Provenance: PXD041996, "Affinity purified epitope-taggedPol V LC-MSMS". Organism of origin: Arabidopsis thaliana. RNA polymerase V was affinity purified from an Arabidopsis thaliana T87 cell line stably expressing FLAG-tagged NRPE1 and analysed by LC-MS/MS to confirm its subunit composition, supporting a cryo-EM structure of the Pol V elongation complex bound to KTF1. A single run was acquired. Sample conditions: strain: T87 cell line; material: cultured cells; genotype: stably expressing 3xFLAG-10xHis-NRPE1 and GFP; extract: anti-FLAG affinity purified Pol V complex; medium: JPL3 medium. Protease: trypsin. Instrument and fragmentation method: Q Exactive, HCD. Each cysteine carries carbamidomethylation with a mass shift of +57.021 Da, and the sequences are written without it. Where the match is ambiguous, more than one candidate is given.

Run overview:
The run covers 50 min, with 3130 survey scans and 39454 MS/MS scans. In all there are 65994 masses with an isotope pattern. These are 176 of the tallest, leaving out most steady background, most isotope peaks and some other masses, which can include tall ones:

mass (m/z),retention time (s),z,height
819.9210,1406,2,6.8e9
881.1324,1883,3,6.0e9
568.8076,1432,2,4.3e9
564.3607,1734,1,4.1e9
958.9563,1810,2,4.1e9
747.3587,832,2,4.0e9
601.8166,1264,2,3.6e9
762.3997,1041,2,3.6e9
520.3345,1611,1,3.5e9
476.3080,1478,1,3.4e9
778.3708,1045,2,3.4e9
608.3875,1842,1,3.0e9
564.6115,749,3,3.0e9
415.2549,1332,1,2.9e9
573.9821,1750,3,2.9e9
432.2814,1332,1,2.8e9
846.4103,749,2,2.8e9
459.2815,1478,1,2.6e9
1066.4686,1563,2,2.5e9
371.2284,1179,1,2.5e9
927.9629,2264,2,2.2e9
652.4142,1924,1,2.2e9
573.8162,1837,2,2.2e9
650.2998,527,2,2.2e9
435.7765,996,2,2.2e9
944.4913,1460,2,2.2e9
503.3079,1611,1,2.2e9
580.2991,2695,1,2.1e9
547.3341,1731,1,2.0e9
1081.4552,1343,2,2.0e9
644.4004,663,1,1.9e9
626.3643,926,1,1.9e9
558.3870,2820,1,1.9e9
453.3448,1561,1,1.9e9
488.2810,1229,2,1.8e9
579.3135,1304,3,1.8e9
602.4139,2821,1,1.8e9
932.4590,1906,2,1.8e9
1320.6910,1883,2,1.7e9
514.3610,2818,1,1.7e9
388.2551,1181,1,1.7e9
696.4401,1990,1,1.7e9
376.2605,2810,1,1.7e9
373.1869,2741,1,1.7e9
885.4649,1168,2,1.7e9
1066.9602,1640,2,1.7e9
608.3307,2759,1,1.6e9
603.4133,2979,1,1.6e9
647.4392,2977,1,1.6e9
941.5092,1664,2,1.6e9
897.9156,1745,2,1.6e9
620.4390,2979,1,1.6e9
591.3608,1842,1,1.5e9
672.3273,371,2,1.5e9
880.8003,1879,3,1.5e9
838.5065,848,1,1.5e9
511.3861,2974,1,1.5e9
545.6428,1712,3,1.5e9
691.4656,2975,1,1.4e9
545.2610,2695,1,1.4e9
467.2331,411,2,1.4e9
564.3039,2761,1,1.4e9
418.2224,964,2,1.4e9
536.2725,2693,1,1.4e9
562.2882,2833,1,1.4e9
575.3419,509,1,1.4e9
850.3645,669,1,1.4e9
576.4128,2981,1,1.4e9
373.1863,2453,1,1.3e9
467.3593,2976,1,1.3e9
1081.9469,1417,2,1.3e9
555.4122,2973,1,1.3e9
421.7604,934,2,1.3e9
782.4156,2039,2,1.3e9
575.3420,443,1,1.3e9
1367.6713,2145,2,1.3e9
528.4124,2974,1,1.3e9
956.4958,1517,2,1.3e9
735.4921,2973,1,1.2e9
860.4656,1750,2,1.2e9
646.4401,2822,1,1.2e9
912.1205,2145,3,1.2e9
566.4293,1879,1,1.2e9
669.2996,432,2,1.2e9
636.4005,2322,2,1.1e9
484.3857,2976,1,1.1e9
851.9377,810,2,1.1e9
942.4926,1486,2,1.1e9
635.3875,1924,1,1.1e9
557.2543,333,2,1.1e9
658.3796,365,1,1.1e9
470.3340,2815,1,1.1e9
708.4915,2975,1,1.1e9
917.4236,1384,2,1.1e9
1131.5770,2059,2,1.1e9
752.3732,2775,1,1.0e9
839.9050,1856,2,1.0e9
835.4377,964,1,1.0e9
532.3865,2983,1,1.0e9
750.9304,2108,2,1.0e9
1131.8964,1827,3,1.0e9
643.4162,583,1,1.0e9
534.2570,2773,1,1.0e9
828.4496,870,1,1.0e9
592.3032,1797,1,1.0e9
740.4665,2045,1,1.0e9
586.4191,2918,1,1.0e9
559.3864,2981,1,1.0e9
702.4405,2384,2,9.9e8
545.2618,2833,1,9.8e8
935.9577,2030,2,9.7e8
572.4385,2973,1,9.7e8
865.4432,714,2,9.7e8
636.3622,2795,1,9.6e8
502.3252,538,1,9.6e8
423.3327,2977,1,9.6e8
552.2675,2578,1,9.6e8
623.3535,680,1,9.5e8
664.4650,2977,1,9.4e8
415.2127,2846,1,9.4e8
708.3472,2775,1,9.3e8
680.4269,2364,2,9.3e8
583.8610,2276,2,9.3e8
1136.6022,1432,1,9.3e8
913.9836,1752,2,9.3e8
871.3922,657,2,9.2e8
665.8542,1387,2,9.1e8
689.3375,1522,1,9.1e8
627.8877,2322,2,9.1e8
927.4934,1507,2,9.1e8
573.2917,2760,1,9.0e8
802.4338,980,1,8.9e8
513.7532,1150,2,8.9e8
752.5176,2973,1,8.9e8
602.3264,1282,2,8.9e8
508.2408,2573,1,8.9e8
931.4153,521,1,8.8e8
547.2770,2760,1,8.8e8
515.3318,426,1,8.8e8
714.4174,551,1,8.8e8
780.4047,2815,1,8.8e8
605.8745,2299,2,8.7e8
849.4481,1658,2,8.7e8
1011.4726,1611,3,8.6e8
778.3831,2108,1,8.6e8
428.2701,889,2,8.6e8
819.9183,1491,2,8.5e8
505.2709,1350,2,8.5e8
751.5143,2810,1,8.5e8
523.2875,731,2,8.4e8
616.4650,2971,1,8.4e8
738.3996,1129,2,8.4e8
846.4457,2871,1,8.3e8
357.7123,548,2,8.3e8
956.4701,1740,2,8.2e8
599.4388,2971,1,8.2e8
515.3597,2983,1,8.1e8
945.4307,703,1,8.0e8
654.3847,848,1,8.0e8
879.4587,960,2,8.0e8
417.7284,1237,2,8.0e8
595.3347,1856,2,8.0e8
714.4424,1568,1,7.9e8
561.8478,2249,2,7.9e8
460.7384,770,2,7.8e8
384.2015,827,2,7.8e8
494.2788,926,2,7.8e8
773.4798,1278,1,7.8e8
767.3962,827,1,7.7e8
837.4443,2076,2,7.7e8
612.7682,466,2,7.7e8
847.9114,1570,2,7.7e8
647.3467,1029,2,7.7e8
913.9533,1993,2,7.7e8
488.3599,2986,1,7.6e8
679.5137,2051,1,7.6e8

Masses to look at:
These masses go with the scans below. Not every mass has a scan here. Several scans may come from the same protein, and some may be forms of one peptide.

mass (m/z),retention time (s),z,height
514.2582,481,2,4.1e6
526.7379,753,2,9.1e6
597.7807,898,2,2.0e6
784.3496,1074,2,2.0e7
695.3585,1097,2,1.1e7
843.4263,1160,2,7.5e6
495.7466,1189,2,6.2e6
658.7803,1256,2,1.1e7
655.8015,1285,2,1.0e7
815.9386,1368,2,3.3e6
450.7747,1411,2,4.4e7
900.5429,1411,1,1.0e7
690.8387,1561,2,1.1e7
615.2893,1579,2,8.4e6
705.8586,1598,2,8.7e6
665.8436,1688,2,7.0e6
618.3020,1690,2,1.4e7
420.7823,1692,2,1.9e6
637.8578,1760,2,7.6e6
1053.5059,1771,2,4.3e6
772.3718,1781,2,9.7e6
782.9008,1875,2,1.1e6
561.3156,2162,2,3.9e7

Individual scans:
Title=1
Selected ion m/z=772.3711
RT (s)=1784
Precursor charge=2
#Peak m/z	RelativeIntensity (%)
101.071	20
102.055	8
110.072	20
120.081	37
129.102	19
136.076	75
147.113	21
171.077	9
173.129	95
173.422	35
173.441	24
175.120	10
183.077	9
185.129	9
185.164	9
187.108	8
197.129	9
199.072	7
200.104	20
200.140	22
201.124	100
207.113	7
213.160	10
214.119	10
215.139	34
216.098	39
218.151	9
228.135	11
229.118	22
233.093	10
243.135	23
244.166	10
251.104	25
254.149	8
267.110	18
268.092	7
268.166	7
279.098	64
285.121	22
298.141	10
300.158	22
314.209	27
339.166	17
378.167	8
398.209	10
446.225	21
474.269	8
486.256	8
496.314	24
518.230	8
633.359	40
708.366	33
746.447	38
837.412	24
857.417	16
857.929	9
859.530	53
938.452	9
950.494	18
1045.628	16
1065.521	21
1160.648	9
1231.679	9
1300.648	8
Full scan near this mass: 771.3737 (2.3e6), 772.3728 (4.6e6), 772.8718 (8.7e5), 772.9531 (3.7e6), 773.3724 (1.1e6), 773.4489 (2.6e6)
First choice: YDVTDLESFNNVK
Confidence in the match: 0.99
Other possibilities: none
Protein: Ras-related protein RABD2b (RABD2B, Q9FPJ4) (or a close relative)
Marked peaks:
mz,ion
136.076,immonium Y
279.098,b(2)
120.081,immonium F
708.366,y(6)
251.104,a(2)
837.412,y(7)
147.113,y(1)
1065.521,y(9)
129.102,y(1)-H2O
950.494,y(8)
474.269,y(4)
378.167,b(3)
102.055,immonium E

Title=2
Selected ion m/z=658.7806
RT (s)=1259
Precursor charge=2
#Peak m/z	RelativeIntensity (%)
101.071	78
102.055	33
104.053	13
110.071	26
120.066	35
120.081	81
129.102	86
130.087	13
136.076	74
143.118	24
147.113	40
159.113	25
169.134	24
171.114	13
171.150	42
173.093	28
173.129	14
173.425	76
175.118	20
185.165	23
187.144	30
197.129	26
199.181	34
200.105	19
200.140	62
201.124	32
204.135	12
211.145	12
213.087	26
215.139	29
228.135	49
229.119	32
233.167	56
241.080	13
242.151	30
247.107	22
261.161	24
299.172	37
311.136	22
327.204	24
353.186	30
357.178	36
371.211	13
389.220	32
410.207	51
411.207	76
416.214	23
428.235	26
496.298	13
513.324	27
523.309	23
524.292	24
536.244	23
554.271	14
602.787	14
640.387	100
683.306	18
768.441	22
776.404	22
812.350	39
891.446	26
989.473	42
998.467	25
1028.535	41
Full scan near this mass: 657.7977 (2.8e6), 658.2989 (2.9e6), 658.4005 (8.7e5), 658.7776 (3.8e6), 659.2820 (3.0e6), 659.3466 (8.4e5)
First choice: GCTSVEEFMEK
Confidence in the match: 0.90
Other possibilities: none
Protein: Bifunctional aspartokinase/homoserine dehydrogenase 2, chloroplastic (AKHSDH2, O81852)
Marked peaks:
mz,ion
129.102,y(1)-H2O
120.081,immonium F
147.113,y(1)
812.350,y(6)
102.055,immonium E
998.467,y(8)
683.306,y(5)
554.271,y(4)
104.053,immonium M
130.087,y(1)-NH3

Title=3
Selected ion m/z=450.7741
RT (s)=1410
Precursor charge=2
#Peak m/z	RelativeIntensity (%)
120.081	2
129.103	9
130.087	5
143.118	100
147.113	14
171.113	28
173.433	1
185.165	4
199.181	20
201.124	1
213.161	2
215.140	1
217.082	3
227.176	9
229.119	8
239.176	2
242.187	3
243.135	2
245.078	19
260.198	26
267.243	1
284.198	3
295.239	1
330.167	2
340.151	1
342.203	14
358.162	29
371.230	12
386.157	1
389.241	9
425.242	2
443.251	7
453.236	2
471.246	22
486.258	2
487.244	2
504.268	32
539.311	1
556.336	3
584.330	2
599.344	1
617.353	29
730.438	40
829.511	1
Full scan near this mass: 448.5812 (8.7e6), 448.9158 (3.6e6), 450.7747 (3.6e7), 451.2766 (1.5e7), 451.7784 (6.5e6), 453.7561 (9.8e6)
First choice: AVLIDELK
Confidence in the match: 0.99
Other possibilities: none
Protein: Serine/threonine-protein phosphatase 2A 65 kDa regulatory subunit A beta isoform (PP2AA2, Q38950) (or a close relative)
Marked peaks:
mz,ion
143.118,a(2)
730.438,y(6)
504.268,y(4)
617.353,y(5)
358.162,internal IDE
171.113,b(2)
260.198,y(2)
471.246,internal LIDE
199.181,internal LI-CO
245.078,internal DE
342.203,internal LID
147.113,y(1)
371.230,y(3)-H2O
389.241,y(3)
227.176,internal LI
129.103,y(1)-H2O
229.119,internal ID
130.087,y(1)-NH3
185.165,internal VL-CO
284.198,b(3)
242.187,y(2)-H2O
217.082,internal DE-CO
243.135,internal EL
487.244,y(4)-NH3
486.258,y(4)-H2O
213.161,internal VL
340.151,internal IDE-H2O
215.140,internal EL-CO
201.124,internal ID-CO
829.511,y(7)
599.344,y(5)-H2O

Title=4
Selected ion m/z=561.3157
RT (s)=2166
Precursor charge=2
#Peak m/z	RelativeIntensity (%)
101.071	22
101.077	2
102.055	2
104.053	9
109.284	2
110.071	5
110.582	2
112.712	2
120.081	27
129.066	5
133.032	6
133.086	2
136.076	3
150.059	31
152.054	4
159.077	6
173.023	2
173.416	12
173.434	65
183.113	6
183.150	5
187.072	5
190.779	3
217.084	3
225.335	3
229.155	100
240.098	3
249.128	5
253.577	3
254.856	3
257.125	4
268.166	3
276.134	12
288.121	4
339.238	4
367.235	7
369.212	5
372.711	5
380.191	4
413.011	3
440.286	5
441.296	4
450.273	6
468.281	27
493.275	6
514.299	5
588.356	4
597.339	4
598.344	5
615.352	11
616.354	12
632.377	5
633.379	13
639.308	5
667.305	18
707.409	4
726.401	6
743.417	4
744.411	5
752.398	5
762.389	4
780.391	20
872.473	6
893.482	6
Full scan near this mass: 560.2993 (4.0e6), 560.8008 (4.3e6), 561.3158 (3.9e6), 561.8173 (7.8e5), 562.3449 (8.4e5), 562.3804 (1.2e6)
First choice: DATIEHLLPI
Confidence in the match: 0.95
Other possibilities: none
Protein: Serine/threonine-protein phosphatase 2A 65 kDa regulatory subunit A beta isoform (PP2AA2, Q38950) (or a close relative)
Marked peaks:
mz,ion
229.155,y(2)
468.281,y(8)++
780.391,b(7)
667.305,b(6)
893.482,b(8)
493.275,internal IEHL
159.077,a(2)
187.072,b(2)
752.398,a(7)
110.071,immonium H
639.308,a(6)
288.121,b(3)
380.191,internal IEH
102.055,immonium E

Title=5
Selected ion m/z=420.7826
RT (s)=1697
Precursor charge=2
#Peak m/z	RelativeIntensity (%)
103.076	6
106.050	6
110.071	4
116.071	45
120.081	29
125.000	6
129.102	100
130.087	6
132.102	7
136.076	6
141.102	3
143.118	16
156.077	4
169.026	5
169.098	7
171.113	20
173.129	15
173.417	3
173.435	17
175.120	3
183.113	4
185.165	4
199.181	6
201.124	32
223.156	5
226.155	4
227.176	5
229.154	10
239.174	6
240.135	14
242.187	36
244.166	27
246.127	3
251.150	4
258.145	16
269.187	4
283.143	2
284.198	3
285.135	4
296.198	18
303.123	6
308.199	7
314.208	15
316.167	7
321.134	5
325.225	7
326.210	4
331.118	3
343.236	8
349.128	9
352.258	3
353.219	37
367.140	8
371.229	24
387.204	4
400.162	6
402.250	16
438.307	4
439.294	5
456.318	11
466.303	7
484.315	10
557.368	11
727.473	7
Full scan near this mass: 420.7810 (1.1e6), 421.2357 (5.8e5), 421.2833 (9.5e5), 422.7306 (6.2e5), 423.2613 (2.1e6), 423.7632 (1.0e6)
First choice: LGISLLKP
Confidence in the match: 0.99
Other possibilities: none
Protein: Probable sucrose-phosphate synthase 2 (SPS2, Q9FY54)
Marked peaks:
mz,ion
116.071,y(1)
353.219,b(4)-H2O
244.166,y(2)
371.229,b(4)
171.113,b(2)
296.198,internal ISL-H2O
258.145,internal GIS
143.118,a(2)
314.208,internal ISL
240.135,internal GIS-H2O
456.318,a(5)
557.368,y(5)
484.315,b(5)
343.236,a(4)
466.303,b(5)-H2O
727.473,y(7)
226.155,y(2)-H2O
284.198,b(3)

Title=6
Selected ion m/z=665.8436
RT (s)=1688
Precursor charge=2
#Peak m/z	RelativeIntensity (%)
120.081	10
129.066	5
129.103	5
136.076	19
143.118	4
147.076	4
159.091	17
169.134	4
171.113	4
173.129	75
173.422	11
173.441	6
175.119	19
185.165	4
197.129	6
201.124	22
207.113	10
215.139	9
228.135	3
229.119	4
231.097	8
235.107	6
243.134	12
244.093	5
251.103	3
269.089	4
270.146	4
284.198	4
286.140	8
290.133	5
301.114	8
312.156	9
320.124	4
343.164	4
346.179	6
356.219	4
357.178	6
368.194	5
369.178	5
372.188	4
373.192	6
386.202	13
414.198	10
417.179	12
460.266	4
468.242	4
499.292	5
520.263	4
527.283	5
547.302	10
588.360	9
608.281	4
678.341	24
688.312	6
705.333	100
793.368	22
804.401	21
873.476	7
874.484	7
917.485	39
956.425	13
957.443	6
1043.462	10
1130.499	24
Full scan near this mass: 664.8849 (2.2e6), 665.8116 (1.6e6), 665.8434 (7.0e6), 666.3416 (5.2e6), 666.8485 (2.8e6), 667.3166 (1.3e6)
First choice: GADGILVPGGFGDR
Confidence in the match: 0.99
Other possibilities: none
Protein: CTP synthase (C24_LOCUS12424, A0A5S9XBQ0)
Marked peaks:
mz,ion
705.333,y(7)
917.485,y(9)
804.401,y(8)
175.119,y(1)
386.202,a(5)
120.081,immonium F
414.198,b(5)
301.114,b(4)
286.140,internal DGI
357.178,internal ADGI
688.312,y(7)-NH3
129.066,b(2)
499.292,a(6)
527.283,b(6)
244.093,b(3)
608.281,y(6)
320.124,internal FGD
284.198,internal GIL

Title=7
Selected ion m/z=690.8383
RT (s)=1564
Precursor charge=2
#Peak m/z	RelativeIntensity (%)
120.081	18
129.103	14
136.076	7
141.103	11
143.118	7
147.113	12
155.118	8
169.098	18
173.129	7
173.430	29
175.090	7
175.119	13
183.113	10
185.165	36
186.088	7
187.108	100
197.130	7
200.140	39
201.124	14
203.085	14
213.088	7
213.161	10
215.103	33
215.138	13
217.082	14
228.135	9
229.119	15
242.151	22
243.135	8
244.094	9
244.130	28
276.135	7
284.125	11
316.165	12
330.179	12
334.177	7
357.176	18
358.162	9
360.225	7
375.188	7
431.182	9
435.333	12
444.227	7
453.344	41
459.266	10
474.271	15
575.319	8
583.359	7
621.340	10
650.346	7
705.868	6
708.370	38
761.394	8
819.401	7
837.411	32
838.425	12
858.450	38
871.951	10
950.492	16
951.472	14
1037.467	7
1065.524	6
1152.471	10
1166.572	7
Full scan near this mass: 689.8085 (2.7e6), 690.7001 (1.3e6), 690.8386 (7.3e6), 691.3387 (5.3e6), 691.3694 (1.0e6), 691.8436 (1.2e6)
Against scan 1, this peptide measures about 163.07 Da lighter. Recurring here: that scan's y(1), y(4), y(6), y(7), y(8) and y(9). Moved by the same mass: scan 1's b(3) to 215.103 (b(2) here).
First choice: DVTDLESFNNVK
Confidence in the match: 0.99
Other possibilities: none
Protein: Ras-related protein RABD2b (RABD2B, Q9FPJ4) (or a close relative)
Marked peaks:
mz,ion
187.108,a(2)
708.370,y(6)
215.103,b(2)
837.411,y(7)
120.081,immonium F
950.492,y(8)
474.271,y(4)
129.103,y(1)-H2O
147.113,y(1)
621.340,y(5)
431.182,b(4)
358.162,internal DLE
819.401,y(7)-H2O
1166.572,y(10)
360.225,y(3)
1065.524,y(9)

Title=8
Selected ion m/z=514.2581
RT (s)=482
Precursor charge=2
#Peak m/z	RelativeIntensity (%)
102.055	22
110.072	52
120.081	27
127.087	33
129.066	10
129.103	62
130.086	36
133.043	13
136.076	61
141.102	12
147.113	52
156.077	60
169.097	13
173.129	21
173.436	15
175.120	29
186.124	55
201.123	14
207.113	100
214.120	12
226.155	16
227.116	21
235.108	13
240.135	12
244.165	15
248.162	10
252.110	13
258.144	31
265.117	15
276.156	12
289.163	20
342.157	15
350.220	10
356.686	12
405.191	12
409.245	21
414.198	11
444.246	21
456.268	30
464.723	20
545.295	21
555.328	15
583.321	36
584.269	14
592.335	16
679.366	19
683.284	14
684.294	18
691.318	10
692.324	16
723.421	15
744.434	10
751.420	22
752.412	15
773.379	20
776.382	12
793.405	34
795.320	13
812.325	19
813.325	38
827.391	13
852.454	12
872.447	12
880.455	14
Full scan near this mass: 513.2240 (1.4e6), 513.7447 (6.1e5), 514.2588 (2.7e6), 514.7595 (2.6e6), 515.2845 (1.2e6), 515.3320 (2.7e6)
First choice: SFNSTTAATK
Confidence in the match: 0.99
Other possibilities: none
Protein: L-ascorbate peroxidase S, chloroplastic/mitochondrial (APXS, Q42592)
Marked peaks:
mz,ion
207.113,a(2)
129.103,y(1)-H2O
147.113,y(1)
130.086,y(1)-NH3
793.405,y(8)
120.081,immonium F
679.366,y(7)
592.335,y(6)
235.108,b(2)
776.382,y(8)-NH3
248.162,y(2)

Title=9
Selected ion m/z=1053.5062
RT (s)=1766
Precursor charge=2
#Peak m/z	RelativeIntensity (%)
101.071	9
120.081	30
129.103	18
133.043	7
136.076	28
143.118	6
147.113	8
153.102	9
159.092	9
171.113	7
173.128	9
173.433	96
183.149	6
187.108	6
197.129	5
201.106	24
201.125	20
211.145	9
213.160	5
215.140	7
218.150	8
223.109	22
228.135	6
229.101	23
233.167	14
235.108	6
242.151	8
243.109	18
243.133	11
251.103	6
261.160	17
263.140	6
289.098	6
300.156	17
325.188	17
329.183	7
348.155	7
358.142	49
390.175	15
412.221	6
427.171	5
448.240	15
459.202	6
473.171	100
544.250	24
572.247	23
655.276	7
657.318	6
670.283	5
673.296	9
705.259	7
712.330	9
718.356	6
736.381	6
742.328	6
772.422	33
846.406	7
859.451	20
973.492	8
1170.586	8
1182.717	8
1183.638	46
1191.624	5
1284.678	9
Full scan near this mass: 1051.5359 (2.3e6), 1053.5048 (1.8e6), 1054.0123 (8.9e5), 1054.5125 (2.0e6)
First choice: SYPMEDVTPLNSPNITEAK
Confidence in the match: 0.99
Other possibilities: none
Protein: Probable sucrose-phosphate synthase 2 (SPS2, Q9FY54)
Marked peaks:
mz,ion
473.171,internal PMED
358.142,internal PME
1183.638,y(11)
772.422,y(7)
136.076,immonium Y
223.109,a(2)
859.451,y(8)
201.125,y(2)-NH3
129.103,y(1)-H2O
325.188,internal PLN
448.240,y(4)
1284.678,y(12)
147.113,y(1)
218.150,y(2)
973.492,y(9)
348.155,b(3)
329.183,y(3)-H2O
705.259,b(6)-H2O
251.103,b(2)
412.221,internal PLNS

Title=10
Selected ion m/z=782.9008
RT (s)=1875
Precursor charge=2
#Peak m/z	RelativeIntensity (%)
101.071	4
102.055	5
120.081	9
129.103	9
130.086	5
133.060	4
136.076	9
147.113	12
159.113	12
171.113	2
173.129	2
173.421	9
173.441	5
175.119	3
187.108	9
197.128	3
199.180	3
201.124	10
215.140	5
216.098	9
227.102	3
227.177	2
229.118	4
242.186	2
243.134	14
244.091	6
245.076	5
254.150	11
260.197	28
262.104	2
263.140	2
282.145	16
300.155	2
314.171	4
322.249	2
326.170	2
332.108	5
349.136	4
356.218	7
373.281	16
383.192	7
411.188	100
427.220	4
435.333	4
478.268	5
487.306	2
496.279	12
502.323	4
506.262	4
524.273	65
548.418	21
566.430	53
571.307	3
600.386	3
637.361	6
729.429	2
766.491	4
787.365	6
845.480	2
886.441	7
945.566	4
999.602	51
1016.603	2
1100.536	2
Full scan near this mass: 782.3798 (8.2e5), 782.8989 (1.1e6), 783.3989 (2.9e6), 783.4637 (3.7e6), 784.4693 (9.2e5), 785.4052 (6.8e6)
First choice: SVDCSATSDLLAVVK
Confidence in the match: 0.50
Other possibilities: IDASEETAVM(ox)ELLK, probability 0.10; anything else, probability 0.40
The evidence is split between these peptides.
Protein: Probable sucrose-phosphate synthase 2 (SPS2, Q9FY54), if the peptide is right
Marked peaks, taking the likeliest candidate:
mz,ion
147.113,y(1)
159.113,a(2)
129.103,y(1)-H2O
187.108,b(2)
130.086,y(1)-NH3
945.566,y(9)
1016.603,y(10)

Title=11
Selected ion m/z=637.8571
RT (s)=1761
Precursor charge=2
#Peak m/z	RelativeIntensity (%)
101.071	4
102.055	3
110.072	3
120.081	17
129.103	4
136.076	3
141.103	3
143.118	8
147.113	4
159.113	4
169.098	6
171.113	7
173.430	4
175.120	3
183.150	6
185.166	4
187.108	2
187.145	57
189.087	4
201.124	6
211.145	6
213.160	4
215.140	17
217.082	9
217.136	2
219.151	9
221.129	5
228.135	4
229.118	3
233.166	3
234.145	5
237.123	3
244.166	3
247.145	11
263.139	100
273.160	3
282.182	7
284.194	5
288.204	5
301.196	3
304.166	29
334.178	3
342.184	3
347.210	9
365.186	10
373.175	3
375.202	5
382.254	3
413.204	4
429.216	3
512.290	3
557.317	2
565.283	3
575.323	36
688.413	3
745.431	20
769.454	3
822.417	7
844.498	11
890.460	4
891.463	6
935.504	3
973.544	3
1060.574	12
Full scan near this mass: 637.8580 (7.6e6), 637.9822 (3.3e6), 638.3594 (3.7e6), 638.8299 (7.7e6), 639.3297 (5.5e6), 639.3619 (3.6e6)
First choice: TLSEVGLPIMSK
Confidence in the match: 0.99
Other possibilities: none
Protein: SNF1-related protein kinase regulatory subunit gamma-1 (KING1, Q8LBB2)
Marked peaks:
mz,ion
187.145,a(2)
575.323,y(5)
745.431,y(7)
215.140,b(2)
1060.574,y(10)
844.498,y(8)
365.186,y(3)
234.145,y(2)
147.113,y(1)
413.204,b(4)-H2O
129.103,y(1)-H2O
342.184,internal PIM
973.544,y(9)
688.413,y(6)
102.055,immonium E
429.216,internal PIMS
373.175,internal SEVG
557.317,y(5)-H2O

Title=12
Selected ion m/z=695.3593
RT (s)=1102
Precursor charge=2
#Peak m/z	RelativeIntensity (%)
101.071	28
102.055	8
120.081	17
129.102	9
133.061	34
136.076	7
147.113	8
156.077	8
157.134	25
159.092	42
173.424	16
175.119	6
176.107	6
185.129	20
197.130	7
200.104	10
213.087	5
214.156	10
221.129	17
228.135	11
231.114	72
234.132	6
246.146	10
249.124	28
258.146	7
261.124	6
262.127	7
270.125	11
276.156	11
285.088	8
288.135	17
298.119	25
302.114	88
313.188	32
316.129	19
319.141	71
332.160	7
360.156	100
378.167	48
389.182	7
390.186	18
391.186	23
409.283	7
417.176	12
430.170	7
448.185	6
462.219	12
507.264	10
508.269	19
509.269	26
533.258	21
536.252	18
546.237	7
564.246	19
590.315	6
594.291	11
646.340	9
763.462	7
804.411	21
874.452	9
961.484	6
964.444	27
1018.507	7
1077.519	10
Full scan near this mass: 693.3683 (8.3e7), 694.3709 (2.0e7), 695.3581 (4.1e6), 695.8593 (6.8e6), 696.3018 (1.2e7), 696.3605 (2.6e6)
First choice: LAQICGTIAADEK
Confidence in the match: 0.99
Other possibilities: none
Protein: Stearoyl-[acyl-carrier-protein] 9-desaturase 7, chloroplastic (FAB2, O22832)
Marked peaks:
mz,ion
313.188,b(3)
101.071,immonium Q
964.444,y(9)
157.134,a(2)
391.186,y(3)
804.411,y(8)
533.258,y(5)
185.129,b(2)
462.219,y(4)
276.156,y(2)
594.291,y(11)-H2O++
1077.519,y(10)
129.102,y(1)-H2O
646.340,y(6)
102.055,immonium E
147.113,y(1)
258.146,y(2)-H2O

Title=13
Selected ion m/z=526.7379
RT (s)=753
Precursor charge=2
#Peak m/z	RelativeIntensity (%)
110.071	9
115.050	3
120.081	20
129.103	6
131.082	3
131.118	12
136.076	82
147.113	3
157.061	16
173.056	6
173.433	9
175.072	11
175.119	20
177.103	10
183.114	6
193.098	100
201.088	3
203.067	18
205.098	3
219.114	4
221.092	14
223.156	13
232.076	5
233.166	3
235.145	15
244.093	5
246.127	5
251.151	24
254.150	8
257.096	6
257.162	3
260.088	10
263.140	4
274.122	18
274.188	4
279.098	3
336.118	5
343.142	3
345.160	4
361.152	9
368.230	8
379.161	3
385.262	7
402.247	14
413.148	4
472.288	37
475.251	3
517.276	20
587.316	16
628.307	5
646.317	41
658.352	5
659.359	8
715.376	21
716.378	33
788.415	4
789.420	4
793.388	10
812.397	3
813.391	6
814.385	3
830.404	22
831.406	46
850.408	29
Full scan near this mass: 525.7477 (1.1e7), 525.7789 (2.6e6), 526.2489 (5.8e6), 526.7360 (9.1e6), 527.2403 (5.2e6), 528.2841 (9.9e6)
First choice: SDGFEDQVR
Confidence in the match: 0.99
Other possibilities: none
Protein: Stearoyl-[acyl-carrier-protein] 9-desaturase 7, chloroplastic (FAB2, O22832)
Marked peaks:
mz,ion
646.317,y(5)
850.408,y(7)
120.081,immonium F
517.276,y(4)
175.119,y(1)
203.067,b(2)
402.247,y(3)
175.072,a(2)
793.388,y(6)
260.088,b(3)
628.307,y(5)-H2O
274.188,y(2)
257.162,y(2)-NH3

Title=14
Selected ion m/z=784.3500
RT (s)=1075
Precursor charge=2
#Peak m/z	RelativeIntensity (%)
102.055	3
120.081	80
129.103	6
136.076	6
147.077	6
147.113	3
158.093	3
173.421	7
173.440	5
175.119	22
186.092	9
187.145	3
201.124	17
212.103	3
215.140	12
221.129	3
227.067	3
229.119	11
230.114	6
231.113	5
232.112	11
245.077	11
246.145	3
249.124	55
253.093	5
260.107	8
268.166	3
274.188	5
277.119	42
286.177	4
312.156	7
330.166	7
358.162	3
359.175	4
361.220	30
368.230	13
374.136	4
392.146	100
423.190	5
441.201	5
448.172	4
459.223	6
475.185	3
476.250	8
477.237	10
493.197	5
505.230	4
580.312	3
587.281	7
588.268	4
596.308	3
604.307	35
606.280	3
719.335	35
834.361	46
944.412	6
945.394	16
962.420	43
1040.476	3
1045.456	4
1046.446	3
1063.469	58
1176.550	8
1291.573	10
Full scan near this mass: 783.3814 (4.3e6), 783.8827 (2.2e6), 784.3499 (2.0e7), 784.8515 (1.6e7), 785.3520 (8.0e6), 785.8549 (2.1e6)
First choice: FEDLTQDDQDSVR
Confidence in the match: 0.99
Other possibilities: none
Protein: Serine/threonine-protein phosphatase 2A 65 kDa regulatory subunit A beta isoform (PP2AA2, Q38950) (or a close relative)
Marked peaks:
mz,ion
392.146,b(3)
120.081,immonium F
1063.469,y(9)
249.124,a(2)
834.361,y(7)
962.420,y(8)
277.119,b(2)
719.335,y(6)
604.307,y(5)
361.220,y(3)
175.119,y(1)
201.124,internal DL-CO
945.394,y(8)-NH3
215.140,internal LT
229.119,internal DL
245.077,internal ED
477.237,a(4)
1291.573,y(11)
476.250,y(4)
1176.550,y(10)
312.156,internal DLT-H2O
587.281,y(5)-NH3
330.166,internal DLT
230.114,internal TQ
944.412,y(8)-H2O
459.223,y(4)-NH3
274.188,y(2)
505.230,b(4)
374.136,b(3)-H2O
1045.456,y(9)-H2O
588.268,b(5)-H2O
102.055,immonium E
358.162,internal EDL
158.093,y(1)-NH3
227.067,internal ED-H2O
606.280,b(5)
187.145,internal LT-CO
1046.446,y(9)-NH3
212.103,internal TQ-H2O

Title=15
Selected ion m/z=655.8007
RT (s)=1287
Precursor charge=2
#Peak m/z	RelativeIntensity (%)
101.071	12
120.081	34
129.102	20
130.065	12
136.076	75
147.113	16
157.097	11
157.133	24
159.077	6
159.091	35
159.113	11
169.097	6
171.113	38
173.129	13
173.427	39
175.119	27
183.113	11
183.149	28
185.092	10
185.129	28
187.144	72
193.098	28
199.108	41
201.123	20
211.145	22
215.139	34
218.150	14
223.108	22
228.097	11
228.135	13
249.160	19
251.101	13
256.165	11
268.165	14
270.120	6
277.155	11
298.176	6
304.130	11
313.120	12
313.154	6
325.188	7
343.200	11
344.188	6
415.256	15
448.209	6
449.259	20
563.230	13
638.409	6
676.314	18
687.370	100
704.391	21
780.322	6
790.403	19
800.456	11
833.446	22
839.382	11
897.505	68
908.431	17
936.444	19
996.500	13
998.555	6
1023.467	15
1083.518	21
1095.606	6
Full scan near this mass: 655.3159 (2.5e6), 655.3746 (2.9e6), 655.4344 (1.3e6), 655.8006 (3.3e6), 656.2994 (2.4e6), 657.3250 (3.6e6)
First choice: WTSPYLDDDAK
Confidence in the match: 0.99
Other possibilities: none
Protein: Methylthioribose kinase (MTK, Q9C6D2)
Marked peaks:
mz,ion
136.076,immonium Y
159.091,immonium W
129.102,y(1)-H2O
201.123,y(2)-NH3
936.444,y(8)
676.314,y(6)
147.113,y(1)
1023.467,y(9)
218.150,y(2)
563.230,y(5)
839.382,y(7)
448.209,y(4)
270.120,b(2)-H2O

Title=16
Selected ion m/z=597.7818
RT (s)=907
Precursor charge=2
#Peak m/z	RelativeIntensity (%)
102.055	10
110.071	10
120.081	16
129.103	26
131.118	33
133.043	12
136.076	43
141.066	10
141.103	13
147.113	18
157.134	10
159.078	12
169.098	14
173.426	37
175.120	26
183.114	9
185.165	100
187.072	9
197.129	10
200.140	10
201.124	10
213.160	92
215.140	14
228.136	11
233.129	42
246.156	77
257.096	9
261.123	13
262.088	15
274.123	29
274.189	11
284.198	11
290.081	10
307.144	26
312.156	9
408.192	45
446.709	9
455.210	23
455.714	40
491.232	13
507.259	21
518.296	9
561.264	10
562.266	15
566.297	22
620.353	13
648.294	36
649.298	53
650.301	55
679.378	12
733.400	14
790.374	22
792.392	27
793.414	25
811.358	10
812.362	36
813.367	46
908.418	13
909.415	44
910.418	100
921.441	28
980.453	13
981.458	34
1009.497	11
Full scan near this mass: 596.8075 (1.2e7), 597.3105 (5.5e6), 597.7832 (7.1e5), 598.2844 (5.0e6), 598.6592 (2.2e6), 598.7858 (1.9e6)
First choice: LCEGDIVTCK
Confidence in the match: 0.90
Other possibilities: none
Protein: Transcription elongation factor SPT6-like (At1g63210, Q9CAM1)
Marked peaks:
mz,ion
408.192,y(3)
274.123,b(2)
921.441,y(8)
792.392,y(7)
129.103,y(1)-H2O
307.144,y(2)
507.259,y(4)
147.113,y(1)
133.043,immonium C(cam)
102.055,immonium E
Probably co-isolated: VLAPYSAEDAR/2 at m/z 596.31, with y(1) 175.120, b(2) 213.160, y(2) 246.156, b(3) 284.198, y(5) 561.264, y(6) 648.294, y(7) 811.358, y(8) 908.418

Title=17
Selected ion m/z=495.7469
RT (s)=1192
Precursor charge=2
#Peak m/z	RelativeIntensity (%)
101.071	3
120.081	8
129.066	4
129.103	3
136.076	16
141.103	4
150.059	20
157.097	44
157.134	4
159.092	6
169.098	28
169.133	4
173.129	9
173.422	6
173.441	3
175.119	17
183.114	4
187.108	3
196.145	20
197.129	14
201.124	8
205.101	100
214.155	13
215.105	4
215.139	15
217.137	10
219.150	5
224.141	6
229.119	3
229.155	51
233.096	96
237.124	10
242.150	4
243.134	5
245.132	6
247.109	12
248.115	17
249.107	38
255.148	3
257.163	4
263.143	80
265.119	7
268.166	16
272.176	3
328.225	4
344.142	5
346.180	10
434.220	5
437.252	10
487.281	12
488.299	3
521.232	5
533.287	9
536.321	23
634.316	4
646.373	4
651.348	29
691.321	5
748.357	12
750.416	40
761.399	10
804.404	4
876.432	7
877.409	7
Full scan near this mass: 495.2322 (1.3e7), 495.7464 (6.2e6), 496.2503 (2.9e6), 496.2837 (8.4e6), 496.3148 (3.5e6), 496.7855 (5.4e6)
First choice: LENLCWR
Confidence in the match: 0.70
Other possibilities: LENICWR, probability 0.20
These differ only by I and L, which have the same mass.
Protein: Probable sucrose-phosphate synthase 2 (SPS2, Q9FY54) (or a close relative)
Marked peaks, taking the likeliest candidate:
mz,ion
175.119,y(1)
215.139,a(2)
748.357,y(5)
877.409,y(6)
159.092,immonium W
521.232,y(3)
243.134,b(2)
634.316,y(4)

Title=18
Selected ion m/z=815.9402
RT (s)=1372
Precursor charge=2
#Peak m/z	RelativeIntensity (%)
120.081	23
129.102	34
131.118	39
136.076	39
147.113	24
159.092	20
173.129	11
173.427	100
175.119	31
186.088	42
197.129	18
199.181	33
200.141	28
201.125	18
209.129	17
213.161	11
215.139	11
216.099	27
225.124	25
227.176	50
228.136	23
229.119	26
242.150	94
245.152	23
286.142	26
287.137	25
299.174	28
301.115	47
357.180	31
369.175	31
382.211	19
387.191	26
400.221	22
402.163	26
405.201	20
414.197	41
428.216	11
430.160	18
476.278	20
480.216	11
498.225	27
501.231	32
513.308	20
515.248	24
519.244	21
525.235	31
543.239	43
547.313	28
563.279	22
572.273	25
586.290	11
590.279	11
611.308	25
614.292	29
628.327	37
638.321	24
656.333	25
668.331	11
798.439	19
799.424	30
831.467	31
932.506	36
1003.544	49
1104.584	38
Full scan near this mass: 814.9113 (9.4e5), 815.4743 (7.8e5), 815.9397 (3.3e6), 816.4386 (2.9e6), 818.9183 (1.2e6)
First choice: IQGDLTATGNIAETVK
Confidence in the match: 0.99
Other possibilities: none
Protein: Pyridoxal 5'-phosphate synthase-like subunit PDX1.2 (PDX12, Q9ZNR6)
Marked peaks:
mz,ion
242.150,b(2)
1003.544,y(10)
301.115,internal QGD
414.197,b(4)
1104.584,y(11)
628.327,b(6)
932.506,y(9)
129.102,y(1)-H2O
831.467,y(8)
299.174,b(3)
547.313,y(5)
286.142,internal GDL
387.191,internal GDLT
611.308,b(6)-NH3
225.124,b(2)-NH3
147.113,y(1)
476.278,y(4)
428.216,internal NIAE

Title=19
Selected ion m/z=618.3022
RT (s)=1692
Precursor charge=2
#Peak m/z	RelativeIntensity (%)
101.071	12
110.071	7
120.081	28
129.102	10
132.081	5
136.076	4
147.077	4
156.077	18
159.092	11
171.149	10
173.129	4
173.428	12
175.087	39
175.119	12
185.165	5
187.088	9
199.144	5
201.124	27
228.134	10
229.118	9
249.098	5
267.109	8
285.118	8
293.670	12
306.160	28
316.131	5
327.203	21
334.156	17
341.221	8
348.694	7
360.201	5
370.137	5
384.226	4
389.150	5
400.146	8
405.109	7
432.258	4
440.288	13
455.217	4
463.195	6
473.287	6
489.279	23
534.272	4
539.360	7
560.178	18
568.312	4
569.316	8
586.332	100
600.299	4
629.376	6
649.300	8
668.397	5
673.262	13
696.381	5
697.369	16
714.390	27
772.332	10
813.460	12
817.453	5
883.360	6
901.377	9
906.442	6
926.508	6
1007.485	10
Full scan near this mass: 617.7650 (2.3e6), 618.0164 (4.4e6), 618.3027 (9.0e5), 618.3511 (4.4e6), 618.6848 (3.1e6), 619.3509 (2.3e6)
First choice: DITGTVDEVMR
Confidence in the match: 0.90
Other possibilities: none
Protein: 4-hydroxy-3-methylbut-2-en-1-yl diphosphate synthase (ferredoxin), chloroplastic (ISPG, F4K0E8)
Marked peaks:
mz,ion
306.160,y(2)
201.124,a(2)
175.119,y(1)
1007.485,y(9)
229.118,b(2)
649.300,y(5)
906.442,y(8)
534.272,y(4)

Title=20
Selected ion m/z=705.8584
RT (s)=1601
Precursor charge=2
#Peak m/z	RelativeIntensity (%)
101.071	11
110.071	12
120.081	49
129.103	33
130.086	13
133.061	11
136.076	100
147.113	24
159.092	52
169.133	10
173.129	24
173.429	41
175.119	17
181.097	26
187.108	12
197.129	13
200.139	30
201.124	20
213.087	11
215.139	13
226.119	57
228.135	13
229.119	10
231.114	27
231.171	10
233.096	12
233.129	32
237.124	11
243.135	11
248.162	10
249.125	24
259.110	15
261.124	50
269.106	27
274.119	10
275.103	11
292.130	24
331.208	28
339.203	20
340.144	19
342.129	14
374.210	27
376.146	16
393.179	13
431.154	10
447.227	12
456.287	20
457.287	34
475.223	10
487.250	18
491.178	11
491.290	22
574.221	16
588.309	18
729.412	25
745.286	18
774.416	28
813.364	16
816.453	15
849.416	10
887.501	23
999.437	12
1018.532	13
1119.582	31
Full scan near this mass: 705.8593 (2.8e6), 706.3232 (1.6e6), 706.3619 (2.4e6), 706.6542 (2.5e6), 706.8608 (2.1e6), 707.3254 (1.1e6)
First choice: YQTMLNTLDGVR
Confidence in the match: 0.95
Other possibilities: none
Protein: Stearoyl-[acyl-carrier-protein] 9-desaturase 7, chloroplastic (FAB2, O22832) (or a close relative)
Marked peaks:
mz,ion
136.076,immonium Y
1119.582,y(10)
331.208,y(3)
774.416,y(7)
292.130,b(2)
887.501,y(8)
175.119,y(1)
376.146,b(3)-NH3
1018.532,y(9)
393.179,b(3)
101.071,immonium Q
275.103,b(2)-NH3
274.119,b(2)-H2O

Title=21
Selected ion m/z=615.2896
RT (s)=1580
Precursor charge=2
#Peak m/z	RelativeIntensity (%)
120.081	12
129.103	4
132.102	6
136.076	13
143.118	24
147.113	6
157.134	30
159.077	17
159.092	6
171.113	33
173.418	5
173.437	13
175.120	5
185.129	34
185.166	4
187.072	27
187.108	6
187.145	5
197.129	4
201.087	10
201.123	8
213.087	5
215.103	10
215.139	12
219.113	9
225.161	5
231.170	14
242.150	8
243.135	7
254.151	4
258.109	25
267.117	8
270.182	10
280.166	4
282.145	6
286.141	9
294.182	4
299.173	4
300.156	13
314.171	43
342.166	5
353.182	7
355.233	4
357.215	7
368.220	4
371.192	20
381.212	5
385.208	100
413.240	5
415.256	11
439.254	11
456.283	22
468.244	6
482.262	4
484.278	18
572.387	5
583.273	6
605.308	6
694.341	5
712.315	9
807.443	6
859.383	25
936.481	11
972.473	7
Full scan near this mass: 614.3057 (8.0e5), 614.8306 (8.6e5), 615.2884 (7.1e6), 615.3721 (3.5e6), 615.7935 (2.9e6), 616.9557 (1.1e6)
First choice: DAAIFEDSSFK
Confidence in the match: 0.99
Other possibilities: none
Protein: L-ascorbate peroxidase S, chloroplastic/mitochondrial (APXS, Q42592)
Marked peaks:
mz,ion
187.072,b(2)
258.109,b(3)
859.383,y(7)
371.192,b(4)
159.077,a(2)
120.081,immonium F
712.315,y(6)
972.473,y(8)
353.182,b(4)-H2O
468.244,y(4)
583.273,y(5)
147.113,y(1)
381.212,y(3)
294.182,y(2)
129.103,y(1)-H2O

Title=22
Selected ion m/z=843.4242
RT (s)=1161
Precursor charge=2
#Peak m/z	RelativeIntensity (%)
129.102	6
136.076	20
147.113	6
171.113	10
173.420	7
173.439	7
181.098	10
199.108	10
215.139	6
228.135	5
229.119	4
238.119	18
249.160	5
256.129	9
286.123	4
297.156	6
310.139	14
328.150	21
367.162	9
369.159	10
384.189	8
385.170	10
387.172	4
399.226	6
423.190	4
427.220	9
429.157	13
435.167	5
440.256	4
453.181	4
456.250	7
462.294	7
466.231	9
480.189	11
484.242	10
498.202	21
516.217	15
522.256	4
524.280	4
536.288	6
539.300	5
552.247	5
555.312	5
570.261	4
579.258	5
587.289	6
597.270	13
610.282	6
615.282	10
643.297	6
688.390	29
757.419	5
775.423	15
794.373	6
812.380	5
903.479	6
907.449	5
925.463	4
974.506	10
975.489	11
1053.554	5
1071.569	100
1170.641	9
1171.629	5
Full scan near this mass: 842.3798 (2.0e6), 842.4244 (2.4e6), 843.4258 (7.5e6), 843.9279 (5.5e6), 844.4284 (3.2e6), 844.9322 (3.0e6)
First choice: MGPTEVPAQSPETTIK
Confidence in the match: 0.99
Other possibilities: none
Protein: Mitochondrial import receptor subunit TOM40-1 (TOM40-1, Q9LHE5)
Marked peaks:
mz,ion
1071.569,y(10)
688.390,y(6)
498.202,b(5)-H2O
328.150,internal PTE
238.119,internal GPT-H2O
775.423,y(7)
516.217,b(5)
310.139,internal PTE-H2O
597.270,b(6)-H2O
199.108,internal PT
171.113,internal PT-CO
974.506,y(9)
369.159,b(4)-H2O
181.098,internal PT-H2O
385.170,internal GPTE
615.282,b(6)
1170.641,y(11)
256.129,internal GPT
427.220,internal PTEV
384.189,internal PAQS
462.294,y(4)
903.479,y(8)
610.282,internal PAQSPE
147.113,y(1)
297.156,internal PAQ
587.289,a(6)
215.139,internal TI
129.102,y(1)-H2O
536.288,y(10)++
1053.554,y(10)-H2O
757.419,y(7)-H2O
286.123,b(3)
387.172,b(4)
229.119,internal EV

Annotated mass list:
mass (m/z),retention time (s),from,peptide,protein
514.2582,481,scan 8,SFNSTTAATK,APXS
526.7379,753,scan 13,SDGFEDQVR,FAB2
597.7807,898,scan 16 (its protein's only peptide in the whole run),LCEGDIVTCK,At1g63210 (rests on one peptide)
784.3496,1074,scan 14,FEDLTQDDQDSVR,PP2AA2 (or a close relative)
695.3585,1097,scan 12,LAQICGTIAADEK,FAB2
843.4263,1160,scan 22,MGPTEVPAQSPETTIK,TOM40-1
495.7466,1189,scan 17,LENLCWR (I or L uncertain),SPS2 (or a close relative)
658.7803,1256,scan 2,GCTSVEEFMEK,AKHSDH2
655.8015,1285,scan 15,WTSPYLDDDAK,MTK
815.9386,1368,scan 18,IQGDLTATGNIAETVK,PDX12
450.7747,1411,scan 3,AVLIDELK,PP2AA2 (or a close relative)
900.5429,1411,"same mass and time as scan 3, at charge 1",AVLIDELK,PP2AA2 (or a close relative)
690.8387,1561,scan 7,DVTDLESFNNVK,RABD2B (or a close relative)
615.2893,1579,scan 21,DAAIFEDSSFK,APXS
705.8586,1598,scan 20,YQTMLNTLDGVR,FAB2 (or a close relative)
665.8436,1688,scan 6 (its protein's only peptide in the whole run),GADGILVPGGFGDR,CTP synthase (A0A5S9XBQ0) (rests on one peptide)
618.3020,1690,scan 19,DITGTVDEVMR,ISPG
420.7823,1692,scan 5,LGISLLKP,SPS2
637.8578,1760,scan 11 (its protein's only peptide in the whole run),TLSEVGLPIMSK,KING1 (rests on one peptide)
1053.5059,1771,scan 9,SYPMEDVTPLNSPNITEAK,SPS2
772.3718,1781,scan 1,YDVTDLESFNNVK,RABD2B (or a close relative)
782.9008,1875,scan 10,SVDCSATSDLLAVVK (only a guess),"SPS2, if the peptide is right"
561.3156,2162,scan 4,DATIEHLLPI,PP2AA2 (or a close relative)

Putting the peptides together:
- Scans 1 and 7: 2 peptides of Ras-related protein RABD2b (RABD2B, Q9FPJ4). These scans cover residues 88-100 of its 202 residues. Each could also come from a close relative.
- Scans 3, 4 and 14: 3 peptides of Serine/threonine-protein phosphatase 2A 65 kDa regulatory subunit A beta isoform (PP2AA2, Q38950). These scans cover residues 12-19, 207-219 and 353-362 of its 587 residues. Each could also come from a close relative.
- Scans 5, 9 and 17: 3 peptides of Probable sucrose-phosphate synthase 2 (SPS2, Q9FY54). These scans cover residues 83-89, 1008-1026 and 1040-1047 of its 1047 residues. 1 of the peptides could also come from a close relative. Scan 10 may belong here too.
- Scans 8 and 21: 2 peptides of L-ascorbate peroxidase S, chloroplastic/mitochondrial (APXS, Q42592). These scans cover residues 89-98 and 323-333 of its 372 residues.
- Scans 12, 13 and 20: 3 peptides of Stearoyl-[acyl-carrier-protein] 9-desaturase 7, chloroplastic (FAB2, O22832). These scans cover residues 111-119, 149-160 and 256-268 of its 401 residues. 1 of the peptides could also come from a close relative.